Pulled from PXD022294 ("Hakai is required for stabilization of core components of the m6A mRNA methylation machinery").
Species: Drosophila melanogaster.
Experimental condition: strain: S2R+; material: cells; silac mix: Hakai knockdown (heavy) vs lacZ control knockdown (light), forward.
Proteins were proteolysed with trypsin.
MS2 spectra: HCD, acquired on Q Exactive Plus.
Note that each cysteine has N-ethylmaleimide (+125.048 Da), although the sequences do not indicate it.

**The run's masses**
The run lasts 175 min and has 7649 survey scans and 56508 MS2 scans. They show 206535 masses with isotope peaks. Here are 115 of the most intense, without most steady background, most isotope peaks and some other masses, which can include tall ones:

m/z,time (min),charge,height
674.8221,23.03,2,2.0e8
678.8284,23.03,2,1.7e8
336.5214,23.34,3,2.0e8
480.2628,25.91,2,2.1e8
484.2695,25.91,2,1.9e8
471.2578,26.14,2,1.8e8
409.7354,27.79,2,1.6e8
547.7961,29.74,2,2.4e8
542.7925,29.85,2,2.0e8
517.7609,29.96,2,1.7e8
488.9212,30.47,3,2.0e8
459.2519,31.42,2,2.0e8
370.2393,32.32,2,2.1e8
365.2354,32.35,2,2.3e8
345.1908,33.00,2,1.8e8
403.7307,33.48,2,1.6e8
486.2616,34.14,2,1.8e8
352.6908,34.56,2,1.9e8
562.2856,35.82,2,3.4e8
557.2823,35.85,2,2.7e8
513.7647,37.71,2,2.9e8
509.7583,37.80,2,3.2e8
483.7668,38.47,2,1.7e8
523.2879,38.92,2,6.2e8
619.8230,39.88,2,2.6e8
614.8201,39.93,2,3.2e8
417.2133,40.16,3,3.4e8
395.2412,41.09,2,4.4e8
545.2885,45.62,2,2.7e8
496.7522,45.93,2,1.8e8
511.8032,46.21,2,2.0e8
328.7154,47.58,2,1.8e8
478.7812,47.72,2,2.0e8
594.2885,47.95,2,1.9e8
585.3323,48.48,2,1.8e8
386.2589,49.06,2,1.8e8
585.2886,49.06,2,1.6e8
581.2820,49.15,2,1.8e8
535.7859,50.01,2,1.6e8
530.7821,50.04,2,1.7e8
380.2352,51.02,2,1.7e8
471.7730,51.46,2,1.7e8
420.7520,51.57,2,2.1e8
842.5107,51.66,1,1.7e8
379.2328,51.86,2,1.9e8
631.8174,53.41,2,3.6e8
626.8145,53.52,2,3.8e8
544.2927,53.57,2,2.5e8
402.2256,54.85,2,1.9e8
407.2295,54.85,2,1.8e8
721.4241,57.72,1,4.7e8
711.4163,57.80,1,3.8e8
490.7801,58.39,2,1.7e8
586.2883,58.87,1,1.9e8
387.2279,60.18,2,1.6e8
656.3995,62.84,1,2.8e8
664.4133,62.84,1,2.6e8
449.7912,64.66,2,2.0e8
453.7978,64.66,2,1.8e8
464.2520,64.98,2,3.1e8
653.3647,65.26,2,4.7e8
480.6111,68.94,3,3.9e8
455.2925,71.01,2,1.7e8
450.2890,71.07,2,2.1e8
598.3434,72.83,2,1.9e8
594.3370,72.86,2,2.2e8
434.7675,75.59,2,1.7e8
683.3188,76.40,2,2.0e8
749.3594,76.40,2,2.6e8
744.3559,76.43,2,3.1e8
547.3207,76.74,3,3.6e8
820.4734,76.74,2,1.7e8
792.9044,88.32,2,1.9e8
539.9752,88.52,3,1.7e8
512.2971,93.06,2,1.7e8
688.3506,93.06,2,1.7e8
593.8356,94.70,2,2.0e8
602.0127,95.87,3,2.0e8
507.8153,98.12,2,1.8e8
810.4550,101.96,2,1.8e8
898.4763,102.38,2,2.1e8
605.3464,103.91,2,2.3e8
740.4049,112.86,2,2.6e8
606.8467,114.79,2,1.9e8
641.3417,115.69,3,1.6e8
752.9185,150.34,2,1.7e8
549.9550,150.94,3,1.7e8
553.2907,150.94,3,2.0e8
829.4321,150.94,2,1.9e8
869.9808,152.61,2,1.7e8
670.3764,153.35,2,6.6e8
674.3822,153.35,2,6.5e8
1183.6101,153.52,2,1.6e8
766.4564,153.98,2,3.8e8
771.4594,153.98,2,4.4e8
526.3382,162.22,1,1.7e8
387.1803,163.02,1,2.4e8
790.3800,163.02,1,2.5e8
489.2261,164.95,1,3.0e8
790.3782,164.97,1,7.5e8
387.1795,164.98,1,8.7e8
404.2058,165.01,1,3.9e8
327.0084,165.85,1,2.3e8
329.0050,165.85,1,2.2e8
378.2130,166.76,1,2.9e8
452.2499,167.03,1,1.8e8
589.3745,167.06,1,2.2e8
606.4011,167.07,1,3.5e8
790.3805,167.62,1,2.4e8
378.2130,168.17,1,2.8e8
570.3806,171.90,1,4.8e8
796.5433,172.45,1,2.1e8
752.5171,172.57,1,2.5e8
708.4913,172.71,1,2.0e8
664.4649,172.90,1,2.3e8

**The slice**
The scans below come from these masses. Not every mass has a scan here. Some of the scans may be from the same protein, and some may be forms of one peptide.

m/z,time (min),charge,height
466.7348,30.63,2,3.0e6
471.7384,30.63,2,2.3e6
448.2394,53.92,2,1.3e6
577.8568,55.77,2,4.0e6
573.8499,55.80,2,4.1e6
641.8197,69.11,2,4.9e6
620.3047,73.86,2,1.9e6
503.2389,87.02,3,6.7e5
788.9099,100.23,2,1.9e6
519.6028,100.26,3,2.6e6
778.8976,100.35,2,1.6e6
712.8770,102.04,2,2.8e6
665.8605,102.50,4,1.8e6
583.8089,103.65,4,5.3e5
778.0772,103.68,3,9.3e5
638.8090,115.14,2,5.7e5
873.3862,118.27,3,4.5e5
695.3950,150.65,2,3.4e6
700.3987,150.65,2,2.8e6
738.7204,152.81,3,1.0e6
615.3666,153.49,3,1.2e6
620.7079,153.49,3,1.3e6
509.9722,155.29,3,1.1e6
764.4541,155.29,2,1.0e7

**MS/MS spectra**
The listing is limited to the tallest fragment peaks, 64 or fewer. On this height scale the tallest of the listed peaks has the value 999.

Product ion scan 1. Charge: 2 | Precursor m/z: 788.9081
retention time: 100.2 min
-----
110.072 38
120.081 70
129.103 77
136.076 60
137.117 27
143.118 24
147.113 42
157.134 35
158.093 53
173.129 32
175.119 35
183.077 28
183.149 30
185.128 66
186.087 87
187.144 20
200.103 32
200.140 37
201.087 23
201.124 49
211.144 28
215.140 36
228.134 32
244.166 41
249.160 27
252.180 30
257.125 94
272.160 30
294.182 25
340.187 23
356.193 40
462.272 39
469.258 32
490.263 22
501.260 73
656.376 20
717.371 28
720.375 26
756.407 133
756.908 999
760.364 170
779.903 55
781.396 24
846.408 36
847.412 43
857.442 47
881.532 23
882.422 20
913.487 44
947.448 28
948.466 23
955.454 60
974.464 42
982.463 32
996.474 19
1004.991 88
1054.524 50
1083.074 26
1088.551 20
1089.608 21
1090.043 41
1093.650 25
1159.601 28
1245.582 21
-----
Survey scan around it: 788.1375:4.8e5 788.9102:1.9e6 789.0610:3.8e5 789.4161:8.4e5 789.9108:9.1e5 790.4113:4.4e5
Peak labels:
  185.128 y1
  720.375 y5
  501.260 y7(2+)
  201.124 b2
  857.442 b7
  656.376 y5-CH4SO
  469.258 y7-CH4SO(2+)
  173.129 a2
  756.908 precursor-CH4SO(2+)
  779.903 precursor-H2O(2+)
  120.081 Imm-F
Peptide call: SLIFDR[Label:13C(6)15N(4)]DFIM[Oxidation]QR[Label:13C(6)15N(4)]
Match confidence: unlikely, 25%
Close rivals: another sequence or form (likely, 75%)
Protein: LD47413p (CG6316, Q8SZY9), if the peptide is right

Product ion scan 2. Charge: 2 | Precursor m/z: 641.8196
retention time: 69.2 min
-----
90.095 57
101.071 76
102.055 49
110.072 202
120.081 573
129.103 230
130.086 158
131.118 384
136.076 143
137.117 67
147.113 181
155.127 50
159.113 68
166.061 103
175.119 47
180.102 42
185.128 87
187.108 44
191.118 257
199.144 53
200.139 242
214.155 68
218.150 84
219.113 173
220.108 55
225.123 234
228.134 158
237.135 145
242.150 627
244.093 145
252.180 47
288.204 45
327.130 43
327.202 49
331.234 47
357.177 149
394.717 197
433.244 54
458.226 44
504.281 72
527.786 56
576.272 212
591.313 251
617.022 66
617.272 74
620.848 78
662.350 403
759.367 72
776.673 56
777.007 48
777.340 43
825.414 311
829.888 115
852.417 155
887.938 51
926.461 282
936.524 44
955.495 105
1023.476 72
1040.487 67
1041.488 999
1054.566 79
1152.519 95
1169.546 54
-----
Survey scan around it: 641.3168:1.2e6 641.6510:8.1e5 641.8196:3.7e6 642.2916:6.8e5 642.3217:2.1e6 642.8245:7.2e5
Peak labels:
  185.128 y1
  433.244 y3
  504.281 y4
  591.313 y5
  662.350 y6
  825.414 y7
  926.461 y8
  1041.488 y9
  1169.546 y10
  242.150 b2
  357.177 b3
  458.226 b4
  1023.476 y9-H2O
  1152.519 y10-NH3
  576.272 y10-H2O(2+)
  225.123 b2-NH3
  214.155 a2
  191.118 int. AF-CO
  219.113 int. AF
  244.093 int. QD
  101.071 Imm-Q
  120.081 Imm-F
  136.076 Imm-Y
Peptide call: IQDTYASAFTR[Label:13C(6)15N(4)]
Match confidence: confident, 99%
Close rivals: n/a
Protein: LD47413p (CG6316, Q8SZY9)

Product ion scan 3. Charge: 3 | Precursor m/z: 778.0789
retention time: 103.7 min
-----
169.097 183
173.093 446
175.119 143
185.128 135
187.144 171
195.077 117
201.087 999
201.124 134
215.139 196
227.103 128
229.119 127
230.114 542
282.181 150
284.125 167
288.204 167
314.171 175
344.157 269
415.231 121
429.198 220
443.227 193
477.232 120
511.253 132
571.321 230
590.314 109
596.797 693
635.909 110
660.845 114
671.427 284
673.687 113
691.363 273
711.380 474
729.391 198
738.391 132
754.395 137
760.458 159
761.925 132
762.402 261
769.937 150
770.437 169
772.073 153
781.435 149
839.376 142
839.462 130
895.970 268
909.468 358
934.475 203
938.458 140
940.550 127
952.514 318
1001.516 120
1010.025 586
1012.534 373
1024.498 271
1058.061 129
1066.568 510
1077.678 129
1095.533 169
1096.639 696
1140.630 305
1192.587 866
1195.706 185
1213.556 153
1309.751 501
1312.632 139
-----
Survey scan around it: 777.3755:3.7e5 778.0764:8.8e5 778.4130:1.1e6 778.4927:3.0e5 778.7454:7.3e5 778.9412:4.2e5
Peak labels:
  477.232 y4
  590.314 y5
  691.363 y6
  762.402 y7
  909.468 y8
  1024.498 y9
  1095.533 y10
  1192.587 y11
  596.797 y11(2+)
  660.845 y12(2+)
  781.435 y14(2+)
  895.970 y16(2+)
  952.514 y17(2+)
  1010.025 y18(2+)
  673.687 y18(3+)
  1066.568 y19(2+)
  711.380 y19(3+)
  754.395 y20(3+)
  201.087 b2
  314.171 b3
  429.198 b4
  1012.534 b9
  1140.630 b10
  230.114 y4-H2O(2+)
  1001.516 y18-NH3(2+)
  1058.061 y19-NH3(2+)
  173.093 a2
  772.073 precursor-H2O(3+)
  169.097 int. PA
  187.144 int. TL-CO
  201.124 int. LD-CO
  215.139 int. TL
  229.119 int. LD
  284.125 int. PAD
Peptide call: AELDLNDKLKPADFATLNTDK
Match confidence: probable, 90%
Close rivals: n/a
Protein: LD47413p (CG6316, Q8SZY9)

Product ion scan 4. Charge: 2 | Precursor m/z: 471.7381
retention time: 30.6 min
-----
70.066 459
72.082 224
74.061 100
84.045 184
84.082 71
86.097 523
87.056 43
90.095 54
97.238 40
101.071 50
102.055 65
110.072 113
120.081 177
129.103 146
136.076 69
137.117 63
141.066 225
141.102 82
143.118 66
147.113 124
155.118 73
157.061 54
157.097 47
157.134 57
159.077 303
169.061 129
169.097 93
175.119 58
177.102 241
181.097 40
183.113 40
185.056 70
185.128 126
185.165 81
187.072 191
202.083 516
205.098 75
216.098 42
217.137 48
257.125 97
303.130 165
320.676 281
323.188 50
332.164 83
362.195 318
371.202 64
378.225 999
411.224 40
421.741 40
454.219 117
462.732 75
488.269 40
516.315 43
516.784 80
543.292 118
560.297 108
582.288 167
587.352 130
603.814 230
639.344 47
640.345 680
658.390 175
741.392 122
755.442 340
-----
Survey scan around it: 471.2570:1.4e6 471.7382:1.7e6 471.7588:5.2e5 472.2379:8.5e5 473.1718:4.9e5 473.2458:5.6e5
Peak labels:
  185.128 y1
  543.292 y4
  640.345 y5
  320.676 y5(2+)
  741.392 y6
  202.083 b2
  303.130 b3
  362.195 y6-H2O(2+)
  185.056 b2-NH3
  462.732 precursor-H2O(2+)
  70.066 Imm-P
  74.061 Imm-T
  87.056 Imm-N
Peptide call: SNTPATWR[Label:13C(6)15N(4)]
Match confidence: confident, 99%
Close rivals: n/a
Protein: LD47413p (CG6316, Q8SZY9)

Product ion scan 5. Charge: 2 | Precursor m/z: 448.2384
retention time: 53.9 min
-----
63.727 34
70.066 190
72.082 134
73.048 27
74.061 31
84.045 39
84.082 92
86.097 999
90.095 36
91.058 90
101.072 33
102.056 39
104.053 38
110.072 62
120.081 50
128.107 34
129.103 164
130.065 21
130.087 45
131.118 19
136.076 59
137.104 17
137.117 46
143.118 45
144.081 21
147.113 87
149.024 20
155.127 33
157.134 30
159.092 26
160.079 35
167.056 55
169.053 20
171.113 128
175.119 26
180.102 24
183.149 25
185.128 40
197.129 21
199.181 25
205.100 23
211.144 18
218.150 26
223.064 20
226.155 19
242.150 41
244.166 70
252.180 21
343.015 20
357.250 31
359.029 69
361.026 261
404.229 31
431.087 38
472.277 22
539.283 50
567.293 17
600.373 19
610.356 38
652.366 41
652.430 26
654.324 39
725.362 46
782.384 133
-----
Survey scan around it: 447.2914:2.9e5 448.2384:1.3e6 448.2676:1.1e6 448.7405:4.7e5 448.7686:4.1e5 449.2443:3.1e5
Peak labels:
  147.113 y1
  218.150 y2
  404.229 y3
  567.293 y4
  654.324 y5
  725.362 y6
  782.384 y7
  171.113 b2
  242.150 b3
  129.103 y1-H2O
  130.087 y1-NH3
  143.118 a2
  84.082 Imm-K-NH3
  86.097 Imm-L/I
  136.076 Imm-Y
  159.092 Imm-W
Peptide call: LGASYWAK
Match confidence: confident, 99%
Close rivals: n/a
Protein: LD47413p (CG6316, Q8SZY9)

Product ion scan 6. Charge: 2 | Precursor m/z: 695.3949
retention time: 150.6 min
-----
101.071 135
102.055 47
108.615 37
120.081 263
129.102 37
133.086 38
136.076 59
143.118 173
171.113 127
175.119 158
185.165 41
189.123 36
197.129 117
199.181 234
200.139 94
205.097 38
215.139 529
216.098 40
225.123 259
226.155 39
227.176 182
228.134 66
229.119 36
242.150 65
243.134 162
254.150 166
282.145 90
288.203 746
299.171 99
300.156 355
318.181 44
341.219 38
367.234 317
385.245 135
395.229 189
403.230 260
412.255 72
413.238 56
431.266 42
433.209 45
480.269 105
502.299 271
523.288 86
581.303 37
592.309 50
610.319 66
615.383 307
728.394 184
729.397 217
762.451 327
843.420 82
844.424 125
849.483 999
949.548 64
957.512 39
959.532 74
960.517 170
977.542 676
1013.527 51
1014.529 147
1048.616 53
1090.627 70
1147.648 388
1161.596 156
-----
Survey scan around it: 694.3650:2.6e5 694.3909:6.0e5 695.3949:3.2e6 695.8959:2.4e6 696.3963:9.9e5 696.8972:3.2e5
Peak labels:
  175.119 y1
  288.203 y2
  403.230 y3
  502.299 y4
  615.383 y5
  762.451 y6
  849.483 y7
  977.542 y8
  1090.627 y9
  1147.648 y10
  243.134 b2
  300.156 b3
  413.238 b4
  959.532 y8-H2O
  960.517 y8-NH3
  480.269 y8-H2O(2+)
  225.123 b2-H2O
  282.145 b3-H2O
  395.229 b4-H2O
  523.288 b5-H2O
  610.319 b6-H2O
  102.055 a1
  215.139 a2
  385.245 a4
  143.118 int. LG-CO
  171.113 int. LG
  216.098 int. QS
  229.119 int. DL
  242.150 int. LQ
  299.171 int. GLQ
  412.255 int. LGLQ
  101.071 Imm-Q
  120.081 Imm-F
Peptide call: ELGLQSFIVDLR
Match confidence: confident, 99%
Close rivals: n/a
Protein: LD47413p (CG6316, Q8SZY9)

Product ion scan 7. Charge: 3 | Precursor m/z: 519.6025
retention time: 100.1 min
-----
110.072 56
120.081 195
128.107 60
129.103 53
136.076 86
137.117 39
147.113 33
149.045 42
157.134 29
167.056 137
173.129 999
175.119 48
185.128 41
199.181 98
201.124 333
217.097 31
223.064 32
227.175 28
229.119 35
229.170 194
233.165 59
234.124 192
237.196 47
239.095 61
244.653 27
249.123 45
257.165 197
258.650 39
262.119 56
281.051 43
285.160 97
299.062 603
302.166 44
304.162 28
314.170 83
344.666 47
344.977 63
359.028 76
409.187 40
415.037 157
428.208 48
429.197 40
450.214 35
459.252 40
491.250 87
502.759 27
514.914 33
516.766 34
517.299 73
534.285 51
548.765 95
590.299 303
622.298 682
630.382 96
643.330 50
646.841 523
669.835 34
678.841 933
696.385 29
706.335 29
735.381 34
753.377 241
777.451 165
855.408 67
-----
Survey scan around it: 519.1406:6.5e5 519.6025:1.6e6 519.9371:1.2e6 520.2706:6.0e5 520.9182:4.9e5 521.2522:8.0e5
Peak labels:
  175.119 y1
  450.214 y3
  491.250 y7(2+)
  548.765 y8(2+)
  622.298 y9(2+)
  678.841 y10(2+)
  735.381 y11(2+)
  201.124 b2
  217.097 y3-NH3(2+)
  459.252 y7-CH4SO(2+)
  516.766 y8-CH4SO(2+)
  590.299 y9-CH4SO(2+)
  646.841 y10-CH4SO(2+)
  669.835 y10-H2O(2+)
  173.129 a2
  199.181 int. LI-CO
  227.175 int. LI
  120.081 Imm-F
Peptide call: SLIFDRDFIM[Oxidation]QR
Match confidence: confident, 99%
Close rivals: n/a
Protein: LD47413p (CG6316, Q8SZY9)

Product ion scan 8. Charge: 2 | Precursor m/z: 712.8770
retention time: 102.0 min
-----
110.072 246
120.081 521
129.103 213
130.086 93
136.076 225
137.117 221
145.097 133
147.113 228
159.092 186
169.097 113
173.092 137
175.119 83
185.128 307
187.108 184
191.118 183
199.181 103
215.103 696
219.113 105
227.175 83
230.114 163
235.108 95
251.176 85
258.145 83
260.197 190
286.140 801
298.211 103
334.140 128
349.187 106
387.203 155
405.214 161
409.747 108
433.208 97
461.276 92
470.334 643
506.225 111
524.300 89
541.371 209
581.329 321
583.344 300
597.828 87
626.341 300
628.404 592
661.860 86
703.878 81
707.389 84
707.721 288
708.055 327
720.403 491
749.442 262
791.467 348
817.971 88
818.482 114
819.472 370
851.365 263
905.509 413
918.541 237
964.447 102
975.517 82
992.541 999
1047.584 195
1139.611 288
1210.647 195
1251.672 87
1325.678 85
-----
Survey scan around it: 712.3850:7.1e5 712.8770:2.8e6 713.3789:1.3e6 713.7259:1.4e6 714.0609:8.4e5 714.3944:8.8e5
Peak labels:
  147.113 y1
  260.197 y2
  470.334 y4
  541.371 y5
  628.404 y6
  791.467 y7
  905.509 y8
  992.541 y9
  1139.611 y10
  1210.647 y11
  1325.678 y12
  215.103 b2
  286.140 b3
  433.208 b4
  129.103 y1-H2O
  130.086 y1-NH3
  975.517 y9-NH3
  187.108 a2
  258.145 a3
  405.214 a4
  169.097 int. AP
  191.118 int. AF-CO
  199.181 int. IL-CO
  219.113 int. AF
  227.175 int. IL
  235.108 int. FS
  334.140 int. DAF
  120.081 Imm-F
  136.076 Imm-Y
Peptide call: VDAFSNYSAPILK
Match confidence: confident, 99%
Close rivals: n/a
Protein: LD47413p (CG6316, Q8SZY9)

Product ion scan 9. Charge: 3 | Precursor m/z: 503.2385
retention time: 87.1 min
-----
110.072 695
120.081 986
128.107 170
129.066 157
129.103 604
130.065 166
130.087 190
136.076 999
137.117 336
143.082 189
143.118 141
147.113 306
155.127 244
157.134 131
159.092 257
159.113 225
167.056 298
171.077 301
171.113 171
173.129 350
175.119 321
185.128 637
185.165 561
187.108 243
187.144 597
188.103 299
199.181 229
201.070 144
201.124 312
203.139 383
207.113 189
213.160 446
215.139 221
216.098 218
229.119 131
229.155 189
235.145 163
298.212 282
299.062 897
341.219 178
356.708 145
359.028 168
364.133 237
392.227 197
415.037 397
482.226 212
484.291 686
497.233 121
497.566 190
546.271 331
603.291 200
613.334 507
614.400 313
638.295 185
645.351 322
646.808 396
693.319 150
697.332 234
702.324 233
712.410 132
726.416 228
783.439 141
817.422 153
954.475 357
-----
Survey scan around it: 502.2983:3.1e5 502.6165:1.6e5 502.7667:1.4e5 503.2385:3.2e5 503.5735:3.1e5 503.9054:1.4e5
Peak labels:
  185.128 y1
  298.212 y2
  484.291 y3
  613.334 y4
  726.416 y5
  954.475 y6
  546.271 y7(2+)
  603.291 y8(2+)
  646.808 y9(2+)
  697.332 y10(2+)
  216.098 b2
  638.295 y9-NH3(2+)
  188.103 a2
  497.233 precursor-H2O(3+)
  497.566 precursor-NH3(3+)
  110.072 Imm-H
  159.092 Imm-W
Peptide call: NTSNHCLEWLR[Label:13C(6)15N(4)]
Match confidence: confident, 99%
Close rivals: n/a
Protein: LD47413p (CG6316, Q8SZY9)

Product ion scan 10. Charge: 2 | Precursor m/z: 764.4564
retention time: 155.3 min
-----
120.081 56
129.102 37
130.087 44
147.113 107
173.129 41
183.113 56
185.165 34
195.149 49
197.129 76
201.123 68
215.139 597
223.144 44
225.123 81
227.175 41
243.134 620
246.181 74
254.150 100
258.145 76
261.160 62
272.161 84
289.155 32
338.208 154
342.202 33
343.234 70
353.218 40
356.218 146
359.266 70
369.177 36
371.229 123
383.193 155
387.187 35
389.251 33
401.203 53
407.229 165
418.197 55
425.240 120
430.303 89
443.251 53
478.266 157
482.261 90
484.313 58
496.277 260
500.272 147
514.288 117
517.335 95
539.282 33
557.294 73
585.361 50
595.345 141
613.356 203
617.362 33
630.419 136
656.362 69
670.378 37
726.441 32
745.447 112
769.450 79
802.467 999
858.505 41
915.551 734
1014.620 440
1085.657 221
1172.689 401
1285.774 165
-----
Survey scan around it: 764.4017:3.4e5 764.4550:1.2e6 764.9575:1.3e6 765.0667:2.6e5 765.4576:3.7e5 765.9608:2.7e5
Peak labels:
  147.113 y1
  246.181 y2
  359.266 y3
  430.303 y4
  517.335 y5
  630.419 y6
  745.447 y7
  802.467 y8
  915.551 y9
  1014.620 y10
  1085.657 y11
  1172.689 y12
  1285.774 y13
  243.134 b2
  356.218 b3
  443.251 b4
  514.288 b5
  613.356 b6
  726.441 b7
  129.102 y1-H2O
  130.087 y1-NH3
  225.123 b2-H2O
  338.208 b3-H2O
  425.240 b4-H2O
  496.277 b5-H2O
  595.345 b6-H2O
  215.139 a2
  585.361 a6
  173.129 int. LS-CO
  183.113 int. LS-H2O
  201.123 int. LS
  227.175 int. IL
  254.150 int. LSA-H2O
  258.145 int. SAV
  272.161 int. LSA
  371.229 int. LSAV
  387.187 int. DLSA
Peptide call: EILSAVLGDLSALVK
Match confidence: confident, 99%
Close rivals: n/a
Protein: LD47413p (CG6316, Q8SZY9)

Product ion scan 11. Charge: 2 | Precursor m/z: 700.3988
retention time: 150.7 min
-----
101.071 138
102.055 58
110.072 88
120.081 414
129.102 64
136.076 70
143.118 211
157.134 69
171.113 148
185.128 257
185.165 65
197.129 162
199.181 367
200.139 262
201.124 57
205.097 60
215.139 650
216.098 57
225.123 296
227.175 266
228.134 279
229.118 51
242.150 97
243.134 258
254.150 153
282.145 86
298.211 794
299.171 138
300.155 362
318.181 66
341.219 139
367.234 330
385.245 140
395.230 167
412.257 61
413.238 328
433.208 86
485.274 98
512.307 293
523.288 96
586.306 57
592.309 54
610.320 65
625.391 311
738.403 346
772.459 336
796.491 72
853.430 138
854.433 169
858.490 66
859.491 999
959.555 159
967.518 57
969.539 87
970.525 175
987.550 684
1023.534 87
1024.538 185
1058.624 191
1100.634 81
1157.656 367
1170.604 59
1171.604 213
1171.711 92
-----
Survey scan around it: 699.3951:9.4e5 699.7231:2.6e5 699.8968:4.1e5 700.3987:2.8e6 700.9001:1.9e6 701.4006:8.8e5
Relative to scan 6, the neutral mass is about 10.01 Da heavier. Shared peaks include that scan's b2, b3 and b4. Moved by the same mass: that scan's y1 to 185.128, y2 to 298.211, y4 to 512.307, y5 to 625.391, y6 to 772.459.
Peak labels:
  185.128 y1
  298.211 y2
  512.307 y4
  625.391 y5
  772.459 y6
  859.491 y7
  1100.634 y9
  1157.656 y10
  243.134 b2
  300.155 b3
  413.238 b4
  987.550 b9
  485.274 y8-H2O(2+)
  225.123 b2-H2O
  282.145 b3-H2O
  395.230 b4-H2O
  523.288 b5-H2O
  610.320 b6-H2O
  969.539 b9-H2O
  970.525 b9-NH3
  102.055 a1
  215.139 a2
  385.245 a4
  959.555 a9
  143.118 int. LG-CO
  171.113 int. LG
  201.124 int. DL-CO
  216.098 int. QS
  229.118 int. DL
  242.150 int. LQ
  299.171 int. GLQ
  412.257 int. LGLQ
  101.071 Imm-Q
  120.081 Imm-F
Peptide call: ELGLQSFIVDLR[Label:13C(6)15N(4)]
Match confidence: confident, 99%
Close rivals: n/a
Protein: LD47413p (CG6316, Q8SZY9)

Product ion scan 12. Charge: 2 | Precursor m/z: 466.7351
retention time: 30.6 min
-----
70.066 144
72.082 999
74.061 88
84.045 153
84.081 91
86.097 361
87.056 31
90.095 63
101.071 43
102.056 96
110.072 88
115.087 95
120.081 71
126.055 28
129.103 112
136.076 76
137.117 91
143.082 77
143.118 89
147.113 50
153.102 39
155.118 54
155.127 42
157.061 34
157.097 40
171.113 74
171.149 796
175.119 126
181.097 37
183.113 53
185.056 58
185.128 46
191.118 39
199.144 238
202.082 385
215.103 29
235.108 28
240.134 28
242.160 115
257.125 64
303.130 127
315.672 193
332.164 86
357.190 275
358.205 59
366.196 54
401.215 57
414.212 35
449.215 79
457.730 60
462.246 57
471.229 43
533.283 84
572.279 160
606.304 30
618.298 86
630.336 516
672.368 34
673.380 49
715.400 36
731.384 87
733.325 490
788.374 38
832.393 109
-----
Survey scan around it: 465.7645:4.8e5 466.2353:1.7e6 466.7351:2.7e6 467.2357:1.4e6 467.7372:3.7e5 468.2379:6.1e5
Against scan 4, this peptide measures about 10.01 Da lighter. The peaks in common include scan 4's b2 and b3. Moved by the same mass, divided by the ion's charge: that scan's y1 to 175.119, y4 to 533.283, y5 to 630.336, y5(2+) to 315.672, y6 to 731.384.
Peak labels:
  175.119 y1
  462.246 y3
  533.283 y4
  630.336 y5
  315.672 y5(2+)
  731.384 y6
  366.196 y6(2+)
  202.082 b2
  303.130 b3
  357.190 y6-H2O(2+)
  414.212 y7-H2O(2+)
  185.056 b2-NH3
  457.730 precursor-H2O(2+)
  70.066 Imm-P
  74.061 Imm-T
  87.056 Imm-N
Peptide call: SNTPATWR
Match confidence: confident, 99%
Close rivals: n/a
Protein: LD47413p (CG6316, Q8SZY9)

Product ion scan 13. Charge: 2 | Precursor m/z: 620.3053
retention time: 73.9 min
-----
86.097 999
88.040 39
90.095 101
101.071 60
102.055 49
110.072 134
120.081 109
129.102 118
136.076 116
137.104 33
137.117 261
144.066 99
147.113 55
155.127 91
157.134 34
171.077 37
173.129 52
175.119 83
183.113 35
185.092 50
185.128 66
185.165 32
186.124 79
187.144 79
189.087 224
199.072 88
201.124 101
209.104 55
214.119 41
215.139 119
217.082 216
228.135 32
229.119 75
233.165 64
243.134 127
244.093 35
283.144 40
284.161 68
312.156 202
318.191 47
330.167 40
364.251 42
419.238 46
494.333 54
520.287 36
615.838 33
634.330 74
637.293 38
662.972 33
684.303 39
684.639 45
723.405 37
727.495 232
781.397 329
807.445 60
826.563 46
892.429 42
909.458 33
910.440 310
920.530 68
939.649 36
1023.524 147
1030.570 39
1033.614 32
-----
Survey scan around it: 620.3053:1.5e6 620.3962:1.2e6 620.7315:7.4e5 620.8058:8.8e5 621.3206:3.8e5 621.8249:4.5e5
Peak labels:
  155.127 y1
  318.191 y2
  419.238 y3
  520.287 y4
  634.330 y5
  781.397 y6
  910.440 y7
  1023.524 y8
  217.082 b2
  330.167 b3
  137.117 y1-H2O
  892.429 y7-H2O
  199.072 b2-H2O
  312.156 b3-H2O
  88.040 a1
  189.087 a2
  187.144 int. TL-CO
  215.139 int. TL
  243.134 int. LE
  86.097 Imm-L/I
  102.055 Imm-E
  120.081 Imm-F
  136.076 Imm-Y
Peptide call: DTLEFNTTYK[Label:13C(6)15N(2)]
Match confidence: confident, 99%
Close rivals: n/a
Protein: LD47413p (CG6316, Q8SZY9)

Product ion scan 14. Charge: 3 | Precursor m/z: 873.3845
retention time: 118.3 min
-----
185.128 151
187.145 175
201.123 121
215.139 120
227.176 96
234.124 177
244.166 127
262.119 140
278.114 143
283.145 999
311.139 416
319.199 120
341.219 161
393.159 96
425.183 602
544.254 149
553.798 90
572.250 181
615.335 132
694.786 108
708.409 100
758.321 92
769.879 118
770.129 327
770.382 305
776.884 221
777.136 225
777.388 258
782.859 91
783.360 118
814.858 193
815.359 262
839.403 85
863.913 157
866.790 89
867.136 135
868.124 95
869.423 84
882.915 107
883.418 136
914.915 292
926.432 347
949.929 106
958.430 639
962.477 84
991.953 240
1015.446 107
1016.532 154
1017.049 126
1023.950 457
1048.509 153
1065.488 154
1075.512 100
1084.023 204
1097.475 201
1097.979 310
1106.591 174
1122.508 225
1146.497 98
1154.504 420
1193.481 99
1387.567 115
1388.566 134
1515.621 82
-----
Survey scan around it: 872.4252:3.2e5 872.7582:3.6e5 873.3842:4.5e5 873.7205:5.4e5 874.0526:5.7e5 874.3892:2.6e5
Peak labels:
  319.199 y3
  1193.481 y10
  1387.567 y12
  1515.621 y13
  758.321 y13(2+)
  814.858 y14(2+)
  914.915 y16(2+)
  958.430 y17(2+)
  1023.950 y18(2+)
  1097.475 y19(2+)
  1154.504 y20(2+)
  311.139 b2
  425.183 b3
  572.250 b4
  201.123 y2-NH3
  782.859 y14-CH4SO(2+)
  882.915 y16-CH4SO(2+)
  926.432 y17-CH4SO(2+)
  991.953 y18-CH4SO(2+)
  1015.446 y18-NH3(2+)
  1065.488 y19-CH4SO(2+)
  1122.508 y20-CH4SO(2+)
  283.145 a2
  544.254 a4
  227.176 int. II
  234.124 int. NF-CO
  262.119 int. NF
  278.114 int. YN
  393.159 int. NFM
  783.360 y14-CH4SO(2+) isotope
  815.359 y14(2+) isotope
  883.418 y16-CH4SO(2+) isotope
  1097.979 y19(2+) isotope
  1388.566 y12 isotope
Peptide call: FYNFMSSIIQGHNM[Oxidation]SSM[Oxidation]YETAK
Match confidence: probable, 90%
Close rivals: n/a
Protein: LD47413p (CG6316, Q8SZY9)

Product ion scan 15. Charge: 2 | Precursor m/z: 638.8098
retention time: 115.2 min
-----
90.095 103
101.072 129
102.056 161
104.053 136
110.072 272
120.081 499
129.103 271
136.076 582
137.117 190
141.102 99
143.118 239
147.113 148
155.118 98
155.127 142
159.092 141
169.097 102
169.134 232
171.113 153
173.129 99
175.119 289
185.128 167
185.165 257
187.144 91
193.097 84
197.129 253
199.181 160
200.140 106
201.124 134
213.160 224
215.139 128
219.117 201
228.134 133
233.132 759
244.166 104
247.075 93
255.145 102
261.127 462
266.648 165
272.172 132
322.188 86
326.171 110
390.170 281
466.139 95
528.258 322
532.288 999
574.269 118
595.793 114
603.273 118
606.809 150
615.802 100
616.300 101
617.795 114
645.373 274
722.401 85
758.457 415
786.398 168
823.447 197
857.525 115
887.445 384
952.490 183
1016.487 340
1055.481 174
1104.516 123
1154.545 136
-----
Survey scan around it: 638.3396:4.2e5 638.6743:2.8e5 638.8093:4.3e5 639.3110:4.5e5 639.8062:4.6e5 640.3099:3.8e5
Peak labels:
  175.119 y1
  322.188 y2
  786.398 y6
  887.445 y7
  1016.487 y8
  261.127 b2
  390.170 b3
  722.401 y6-CH4SO
  823.447 y7-CH4SO
  952.490 y8-CH4SO
  197.129 b2-CH4SO
  326.171 b3-CH4SO
  233.132 a2
  606.809 precursor-CH4SO(2+)
  102.056 Imm-E
  104.053 Imm-M
  120.081 Imm-F
Peptide call: M[Oxidation]LETFGM[Oxidation]LFR
Match confidence: likely, 70%
Close rivals: another sequence or form (unlikely, 30%)
Protein: LD47413p (CG6316, Q8SZY9), if the peptide is right

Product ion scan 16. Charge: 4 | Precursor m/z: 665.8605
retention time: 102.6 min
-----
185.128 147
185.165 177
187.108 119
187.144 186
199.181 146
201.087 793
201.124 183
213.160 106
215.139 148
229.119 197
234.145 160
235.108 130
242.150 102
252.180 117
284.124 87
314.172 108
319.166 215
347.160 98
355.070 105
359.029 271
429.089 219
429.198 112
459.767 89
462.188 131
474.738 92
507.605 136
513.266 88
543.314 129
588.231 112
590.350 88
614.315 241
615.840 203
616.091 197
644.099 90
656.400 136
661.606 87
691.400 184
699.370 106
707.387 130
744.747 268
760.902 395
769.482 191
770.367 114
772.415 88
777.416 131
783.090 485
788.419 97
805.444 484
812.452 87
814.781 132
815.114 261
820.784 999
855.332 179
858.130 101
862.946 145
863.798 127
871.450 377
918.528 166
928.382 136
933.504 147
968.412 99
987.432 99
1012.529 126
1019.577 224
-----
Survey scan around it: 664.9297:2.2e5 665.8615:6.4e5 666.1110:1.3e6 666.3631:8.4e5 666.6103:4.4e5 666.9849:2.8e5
Against scan 3, this peptide measures about 328.20 Da heavier. The peaks in common include that scan's b2, b3, b4 and b9. Shifted by that mass, divided by the ion's charge: scan 3's y4 to 805.444 (y7 here), y5 to 918.528 (y8 here), y6 to 1019.577 (y9 here), y11(2+) to 760.902 (y14(2+) here), y18(3+) to 783.090 (y21(3+) here).
Peak labels:
  234.145 y2
  590.350 y5
  691.400 y6
  805.444 y7
  918.528 y8
  459.767 y8(2+)
  1019.577 y9
  760.902 y14(2+)
  507.605 y14(3+)
  744.747 y20(3+)
  783.090 y21(3+)
  820.784 y22(3+)
  615.840 y22(4+)
  863.798 y23(3+)
  201.087 b2
  314.172 b3
  429.198 b4
  1012.529 b9
  788.419 y7-NH3
  862.946 b16-H2O(2+)
  661.606 precursor-NH3(4+)
  187.144 int. TL-CO
  201.124 int. IS
  215.139 int. TL
  229.119 int. LD
  284.124 int. PAD
  616.091 y22(4+) isotope
Peptide call: AELDLNDKLKPADFATLNTDKISK
Match confidence: confident, 99%
Close rivals: n/a
Protein: LD47413p (CG6316, Q8SZY9)

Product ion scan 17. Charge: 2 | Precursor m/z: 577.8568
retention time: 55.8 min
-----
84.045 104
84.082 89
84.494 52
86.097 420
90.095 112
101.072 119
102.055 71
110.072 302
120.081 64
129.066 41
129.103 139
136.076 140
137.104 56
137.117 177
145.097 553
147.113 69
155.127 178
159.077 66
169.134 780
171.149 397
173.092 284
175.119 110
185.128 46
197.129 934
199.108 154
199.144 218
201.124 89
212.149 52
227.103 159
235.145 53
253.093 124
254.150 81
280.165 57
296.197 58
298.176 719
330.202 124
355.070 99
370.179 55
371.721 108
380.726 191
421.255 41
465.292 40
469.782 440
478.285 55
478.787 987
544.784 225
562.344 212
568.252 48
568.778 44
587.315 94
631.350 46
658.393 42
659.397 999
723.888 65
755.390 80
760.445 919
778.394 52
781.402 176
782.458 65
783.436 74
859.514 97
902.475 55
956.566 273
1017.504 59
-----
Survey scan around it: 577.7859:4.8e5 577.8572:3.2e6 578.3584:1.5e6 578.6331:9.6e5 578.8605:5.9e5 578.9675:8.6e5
Peak labels:
  155.127 y1
  465.292 y4
  562.344 y5
  659.397 y6
  330.202 y6(2+)
  760.445 y7
  380.726 y7(2+)
  859.514 y8
  956.566 y9
  478.787 y9(2+)
  199.144 b2
  296.197 b3
  137.117 y1-H2O
  371.721 y7-H2O(2+)
  421.255 y8-H2O(2+)
  469.782 y9-H2O(2+)
  171.149 a2
  169.134 int. VP-CO
  197.129 int. VP
  199.108 int. TP
  201.124 int. VT
  280.165 int. PVT-H2O
  298.176 int. PVT
Peptide call: VVPVTPPPNVK[Label:13C(6)15N(2)]
Match confidence: confident, 99%
Close rivals: n/a
Protein: LD47413p (CG6316, Q8SZY9)

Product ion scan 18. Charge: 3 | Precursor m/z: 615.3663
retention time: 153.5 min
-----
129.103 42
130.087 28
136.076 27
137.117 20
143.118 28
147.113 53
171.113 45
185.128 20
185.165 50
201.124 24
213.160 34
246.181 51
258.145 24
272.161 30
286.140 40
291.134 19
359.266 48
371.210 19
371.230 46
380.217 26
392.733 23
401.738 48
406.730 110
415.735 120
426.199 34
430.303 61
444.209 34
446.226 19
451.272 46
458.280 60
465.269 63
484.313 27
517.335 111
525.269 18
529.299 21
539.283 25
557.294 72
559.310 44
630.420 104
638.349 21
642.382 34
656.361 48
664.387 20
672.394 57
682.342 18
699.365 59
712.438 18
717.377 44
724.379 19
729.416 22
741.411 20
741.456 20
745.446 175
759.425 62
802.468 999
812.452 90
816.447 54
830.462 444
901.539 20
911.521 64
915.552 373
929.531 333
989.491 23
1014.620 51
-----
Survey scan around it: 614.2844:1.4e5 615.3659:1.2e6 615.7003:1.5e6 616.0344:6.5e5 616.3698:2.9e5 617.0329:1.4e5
Relative to scan 10, the neutral mass is about 316.18 Da heavier. The peaks in common include that scan's y3, y4, y5, y6, y7, y8, y9 and y10. Shifted by that mass: that scan's b2 to 559.310 (b5 here), b3 to 672.394 (b6 here), b4 to 759.425 (b7 here), b5 to 830.462 (b8 here), b6 to 929.531 (b9 here).
Peak labels:
  147.113 y1
  246.181 y2
  359.266 y3
  430.303 y4
  517.335 y5
  630.420 y6
  745.446 y7
  802.468 y8
  401.738 y8(2+)
  915.552 y9
  458.280 y9(2+)
  1014.620 y10
  446.226 b4
  559.310 b5
  672.394 b6
  759.425 b7
  380.217 b7(2+)
  830.462 b8
  415.735 b8(2+)
  929.531 b9
  465.269 b9(2+)
  129.103 y1-H2O
  130.087 y1-NH3
  392.733 y8-H2O(2+)
  741.411 b7-H2O
  371.210 b7-H2O(2+)
  812.452 b8-H2O
  406.730 b8-H2O(2+)
  911.521 b9-H2O
  901.539 a9
  143.118 int. AV-CO
  171.113 int. AV
  185.128 int. AL
  185.165 int. VL-CO
  201.124 int. LS
  213.160 int. VL
  258.145 int. KE
  272.161 int. LSA
  286.140 int. LGD
  371.230 int. KEI
  484.313 int. KEIL
Peptide call: TSKEILSAVLGDLSALVK
Match confidence: confident, 99%
Close rivals: n/a
Protein: LD47413p (CG6316, Q8SZY9)

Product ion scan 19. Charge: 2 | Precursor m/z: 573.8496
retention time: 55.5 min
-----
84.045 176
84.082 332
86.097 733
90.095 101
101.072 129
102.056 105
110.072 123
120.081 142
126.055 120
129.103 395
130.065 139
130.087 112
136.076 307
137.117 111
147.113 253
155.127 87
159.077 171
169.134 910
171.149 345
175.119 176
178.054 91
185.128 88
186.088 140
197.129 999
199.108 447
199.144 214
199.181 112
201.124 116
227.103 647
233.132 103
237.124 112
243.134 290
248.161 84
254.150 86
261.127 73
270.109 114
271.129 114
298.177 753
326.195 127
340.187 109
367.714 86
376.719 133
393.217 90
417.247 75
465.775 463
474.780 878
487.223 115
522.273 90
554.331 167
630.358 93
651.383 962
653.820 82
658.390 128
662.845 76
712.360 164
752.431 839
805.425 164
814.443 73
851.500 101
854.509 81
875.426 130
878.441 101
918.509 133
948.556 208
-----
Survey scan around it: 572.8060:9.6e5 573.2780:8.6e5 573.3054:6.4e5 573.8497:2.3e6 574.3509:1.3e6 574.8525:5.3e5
Against scan 17, the neutral mass is about 8.01 Da lighter. The peaks in common include that scan's b2. Moved by the same mass, divided by the ion's charge: that scan's y1 to 147.113, y5 to 554.331, y6 to 651.383, y6(2+) to 326.195, y7 to 752.431.
Peak labels:
  147.113 y1
  554.331 y5
  651.383 y6
  326.195 y6(2+)
  752.431 y7
  376.719 y7(2+)
  851.500 y8
  948.556 y9
  474.780 y9(2+)
  199.144 b2
  129.103 y1-H2O
  130.087 y1-NH3
  367.714 y7-H2O(2+)
  417.247 y8-H2O(2+)
  465.775 y9-H2O(2+)
  171.149 a2
  298.177 int. PVT
  84.082 Imm-K-NH3
Peptide call: VVPVTPPPNVK
Match confidence: confident, 99%
Close rivals: n/a
Protein: LD47413p (CG6316, Q8SZY9)

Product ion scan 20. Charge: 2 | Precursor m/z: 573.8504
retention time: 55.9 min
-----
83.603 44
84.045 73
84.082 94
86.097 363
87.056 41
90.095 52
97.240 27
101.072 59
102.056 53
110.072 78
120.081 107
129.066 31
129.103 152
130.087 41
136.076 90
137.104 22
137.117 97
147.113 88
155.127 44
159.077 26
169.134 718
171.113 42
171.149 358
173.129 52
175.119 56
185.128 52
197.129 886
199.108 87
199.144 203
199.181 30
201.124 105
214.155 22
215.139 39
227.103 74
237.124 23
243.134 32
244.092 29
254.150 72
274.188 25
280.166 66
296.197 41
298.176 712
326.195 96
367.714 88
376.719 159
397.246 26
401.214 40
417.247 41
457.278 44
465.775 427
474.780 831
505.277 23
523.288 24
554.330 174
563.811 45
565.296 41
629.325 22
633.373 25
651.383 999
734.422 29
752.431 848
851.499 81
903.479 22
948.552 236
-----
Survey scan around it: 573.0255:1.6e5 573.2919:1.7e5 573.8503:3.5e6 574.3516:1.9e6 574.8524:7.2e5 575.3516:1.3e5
The same precursor as scan 19 and at about the same time. Recurring here: that scan's y5, y6, y6(2+), y7, y7(2+), y8, y9 and y9(2+).
Peak labels:
  147.113 y1
  457.278 y4
  554.330 y5
  651.383 y6
  326.195 y6(2+)
  752.431 y7
  376.719 y7(2+)
  851.499 y8
  948.552 y9
  474.780 y9(2+)
  199.144 b2
  296.197 b3
  129.103 y1-H2O
  130.087 y1-NH3
  734.422 y7-H2O
  367.714 y7-H2O(2+)
  417.247 y8-H2O(2+)
  465.775 y9-H2O(2+)
  171.149 a2
  169.134 int. VP-CO
  171.113 int. TP-CO
  173.129 int. VT-CO
  197.129 int. VP
  199.108 int. TP
  201.124 int. VT
  280.166 int. PVT-H2O
  298.176 int. PVT
  397.246 int. VPVT
  505.277 int. PPPNV
  84.082 Imm-K-NH3
  87.056 Imm-N
Peptide call: VVPVTPPPNVK
Match confidence: confident, 99%
Close rivals: n/a
Protein: LD47413p (CG6316, Q8SZY9)

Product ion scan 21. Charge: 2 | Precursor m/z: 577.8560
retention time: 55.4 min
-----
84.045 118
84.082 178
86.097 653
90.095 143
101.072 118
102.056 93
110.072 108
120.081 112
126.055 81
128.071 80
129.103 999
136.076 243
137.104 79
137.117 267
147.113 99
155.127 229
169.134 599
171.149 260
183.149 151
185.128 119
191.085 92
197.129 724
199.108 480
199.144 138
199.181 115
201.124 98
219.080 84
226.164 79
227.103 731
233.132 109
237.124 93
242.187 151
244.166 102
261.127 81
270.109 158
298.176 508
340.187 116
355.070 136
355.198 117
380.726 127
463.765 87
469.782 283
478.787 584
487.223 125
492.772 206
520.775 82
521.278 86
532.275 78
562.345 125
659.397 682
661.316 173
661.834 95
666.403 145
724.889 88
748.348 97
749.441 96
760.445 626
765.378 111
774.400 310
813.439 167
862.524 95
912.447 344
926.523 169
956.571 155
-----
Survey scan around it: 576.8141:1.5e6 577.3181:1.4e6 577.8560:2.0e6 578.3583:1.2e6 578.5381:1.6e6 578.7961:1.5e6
Same precursor as scan 17 and at about the same time. Recurring here: that scan's b2, y1, y5, y6, y7, y7(2+), y9 and y9(2+).
Peak labels:
  155.127 y1
  562.345 y5
  659.397 y6
  760.445 y7
  380.726 y7(2+)
  956.571 y9
  478.787 y9(2+)
  199.144 b2
  137.117 y1-H2O
  469.782 y9-H2O(2+)
  171.149 a2
  298.176 int. PVT
Peptide call: VVPVTPPPNVK[Label:13C(6)15N(2)]
Match confidence: confident, 99%
Close rivals: n/a
Protein: LD47413p (CG6316, Q8SZY9)

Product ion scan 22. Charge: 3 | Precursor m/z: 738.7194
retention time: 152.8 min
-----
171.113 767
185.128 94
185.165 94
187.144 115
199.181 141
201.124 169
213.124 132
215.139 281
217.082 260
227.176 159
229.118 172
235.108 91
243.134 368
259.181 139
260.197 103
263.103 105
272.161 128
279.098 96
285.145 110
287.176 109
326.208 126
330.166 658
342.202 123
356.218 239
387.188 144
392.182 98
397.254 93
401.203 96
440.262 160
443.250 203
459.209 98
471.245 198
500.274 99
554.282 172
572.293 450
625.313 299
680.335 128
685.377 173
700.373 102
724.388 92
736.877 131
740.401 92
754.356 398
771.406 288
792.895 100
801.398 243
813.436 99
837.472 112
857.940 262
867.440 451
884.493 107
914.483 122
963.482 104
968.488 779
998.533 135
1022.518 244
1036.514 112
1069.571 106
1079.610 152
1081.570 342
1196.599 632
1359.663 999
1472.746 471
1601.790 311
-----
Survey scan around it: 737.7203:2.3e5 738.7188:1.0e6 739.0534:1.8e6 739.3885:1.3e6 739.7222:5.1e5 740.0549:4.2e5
Peak labels:
  260.197 y2
  397.254 y3
  625.313 y4
  754.356 y5
  867.440 y6
  968.488 y7
  1081.570 y8
  1196.599 y9
  1359.663 y10
  680.335 y10(2+)
  1472.746 y11
  736.877 y11(2+)
  1601.790 y12
  801.398 y12(2+)
  857.940 y13(2+)
  914.483 y14(2+)
  1022.518 y16(2+)
  171.113 b2
  272.161 b3
  387.188 b4
  500.274 b5
  963.482 y15-NH3(2+)
  724.388 b7-H2O
  837.472 b8-H2O
  187.144 int. LT-CO
  199.181 int. LL-CO
  201.124 int. VT
  215.139 int. LT
  217.082 int. TD
  227.176 int. LL
  229.118 int. DL
  243.134 int. LE
  279.098 int. YD
  330.166 int. TDL
  342.202 int. DLL
  356.218 int. LLE
  392.182 int. IYD
  443.250 int. TDLL
  471.245 int. DLLE
Peptide call: AVTDLLEIYDLTLECHIK
Match confidence: confident, 99%
Close rivals: n/a
Protein: LD47413p (CG6316, Q8SZY9)

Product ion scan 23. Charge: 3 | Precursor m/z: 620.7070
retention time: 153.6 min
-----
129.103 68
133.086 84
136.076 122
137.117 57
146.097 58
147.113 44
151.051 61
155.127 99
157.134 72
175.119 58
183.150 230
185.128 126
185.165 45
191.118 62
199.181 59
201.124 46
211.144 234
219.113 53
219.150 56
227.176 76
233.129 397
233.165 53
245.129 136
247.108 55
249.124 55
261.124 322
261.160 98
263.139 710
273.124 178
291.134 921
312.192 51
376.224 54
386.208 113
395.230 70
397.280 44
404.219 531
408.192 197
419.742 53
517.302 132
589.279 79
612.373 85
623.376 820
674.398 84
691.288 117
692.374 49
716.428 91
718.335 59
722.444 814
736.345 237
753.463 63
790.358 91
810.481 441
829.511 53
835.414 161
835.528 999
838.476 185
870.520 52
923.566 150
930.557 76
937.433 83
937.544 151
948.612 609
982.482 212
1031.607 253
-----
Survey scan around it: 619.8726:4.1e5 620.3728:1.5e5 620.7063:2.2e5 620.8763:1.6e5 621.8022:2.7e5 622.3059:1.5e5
Peak labels:
  155.127 y1
  753.463 y7
  810.481 y8
  923.566 y9
  838.476 b8
  419.742 b8(2+)
  937.544 b9
  137.117 y1-H2O
  517.302 b10-NH3(2+)
  930.557 precursor(2+)
Peptide call: TSK[Label:13C(6)15N(2)]EILSAVLGDLSALVK[Label:13C(6)15N(2)]
Match confidence: possible, 60%
Close rivals: another sequence or form (possible, 40%)
Protein: LD47413p (CG6316, Q8SZY9), if the peptide is right

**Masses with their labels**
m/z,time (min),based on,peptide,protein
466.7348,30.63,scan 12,SNTPATWR,LD47413p (Q8SZY9)
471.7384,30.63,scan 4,SNTPATWR[Label:13C(6)15N(4)],LD47413p (Q8SZY9)
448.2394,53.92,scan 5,LGASYWAK,LD47413p (Q8SZY9)
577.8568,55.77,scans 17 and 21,VVPVTPPPNVK[Label:13C(6)15N(2)],LD47413p (Q8SZY9)
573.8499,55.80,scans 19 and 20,VVPVTPPPNVK,LD47413p (Q8SZY9)
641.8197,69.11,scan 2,IQDTYASAFTR[Label:13C(6)15N(4)],LD47413p (Q8SZY9)
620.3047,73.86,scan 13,DTLEFNTTYK[Label:13C(6)15N(2)],LD47413p (Q8SZY9)
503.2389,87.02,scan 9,NTSNHCLEWLR[Label:13C(6)15N(4)],LD47413p (Q8SZY9)
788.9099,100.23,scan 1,SLIFDR[Label:13C(6)15N(4)]DFIM[Oxidation]QR[Label:13C(6)15N(4)] (only a guess),"LD47413p (Q8SZY9), if the peptide is right"
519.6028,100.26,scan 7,SLIFDRDFIM[Oxidation]QR,LD47413p (Q8SZY9)
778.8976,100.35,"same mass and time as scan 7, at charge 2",SLIFDRDFIM[Oxidation]QR,LD47413p (Q8SZY9)
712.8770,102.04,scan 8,VDAFSNYSAPILK,LD47413p (Q8SZY9)
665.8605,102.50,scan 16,AELDLNDKLKPADFATLNTDKISK,LD47413p (Q8SZY9)
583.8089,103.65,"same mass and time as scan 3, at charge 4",AELDLNDKLKPADFATLNTDK,LD47413p (Q8SZY9)
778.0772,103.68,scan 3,AELDLNDKLKPADFATLNTDK,LD47413p (Q8SZY9)
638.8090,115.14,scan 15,M[Oxidation]LETFGM[Oxidation]LFR (uncertain),"LD47413p (Q8SZY9), if the peptide is right"
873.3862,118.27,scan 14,FYNFMSSIIQGHNM[Oxidation]SSM[Oxidation]YETAK,LD47413p (Q8SZY9)
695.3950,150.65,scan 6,ELGLQSFIVDLR,LD47413p (Q8SZY9)
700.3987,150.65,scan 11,ELGLQSFIVDLR[Label:13C(6)15N(4)],LD47413p (Q8SZY9)
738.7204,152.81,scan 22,AVTDLLEIYDLTLECHIK,LD47413p (Q8SZY9)
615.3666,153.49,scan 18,TSKEILSAVLGDLSALVK,LD47413p (Q8SZY9)
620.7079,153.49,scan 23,TSK[Label:13C(6)15N(2)]EILSAVLGDLSALVK[Label:13C(6)15N(2)] (uncertain),"LD47413p (Q8SZY9), if the peptide is right"
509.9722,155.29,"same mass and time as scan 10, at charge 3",EILSAVLGDLSALVK,LD47413p (Q8SZY9)
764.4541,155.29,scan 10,EILSAVLGDLSALVK,LD47413p (Q8SZY9)

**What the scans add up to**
- Scans 2, 3, 4, 5, 6, 7, 8, 9, 10, 11, 12, 13, 14, 16, 17, 18, 19, 20, 21 and 22: 15 peptides of LD47413p (CG6316, Q8SZY9). These scans cover residues 26-36, 46-55, 61-68, 109-153, 170-180, 210-227, 258-275, 351-358, 376-399 and 427-451 of its 541 residues. Scans 1, 15 and 23 may belong here too.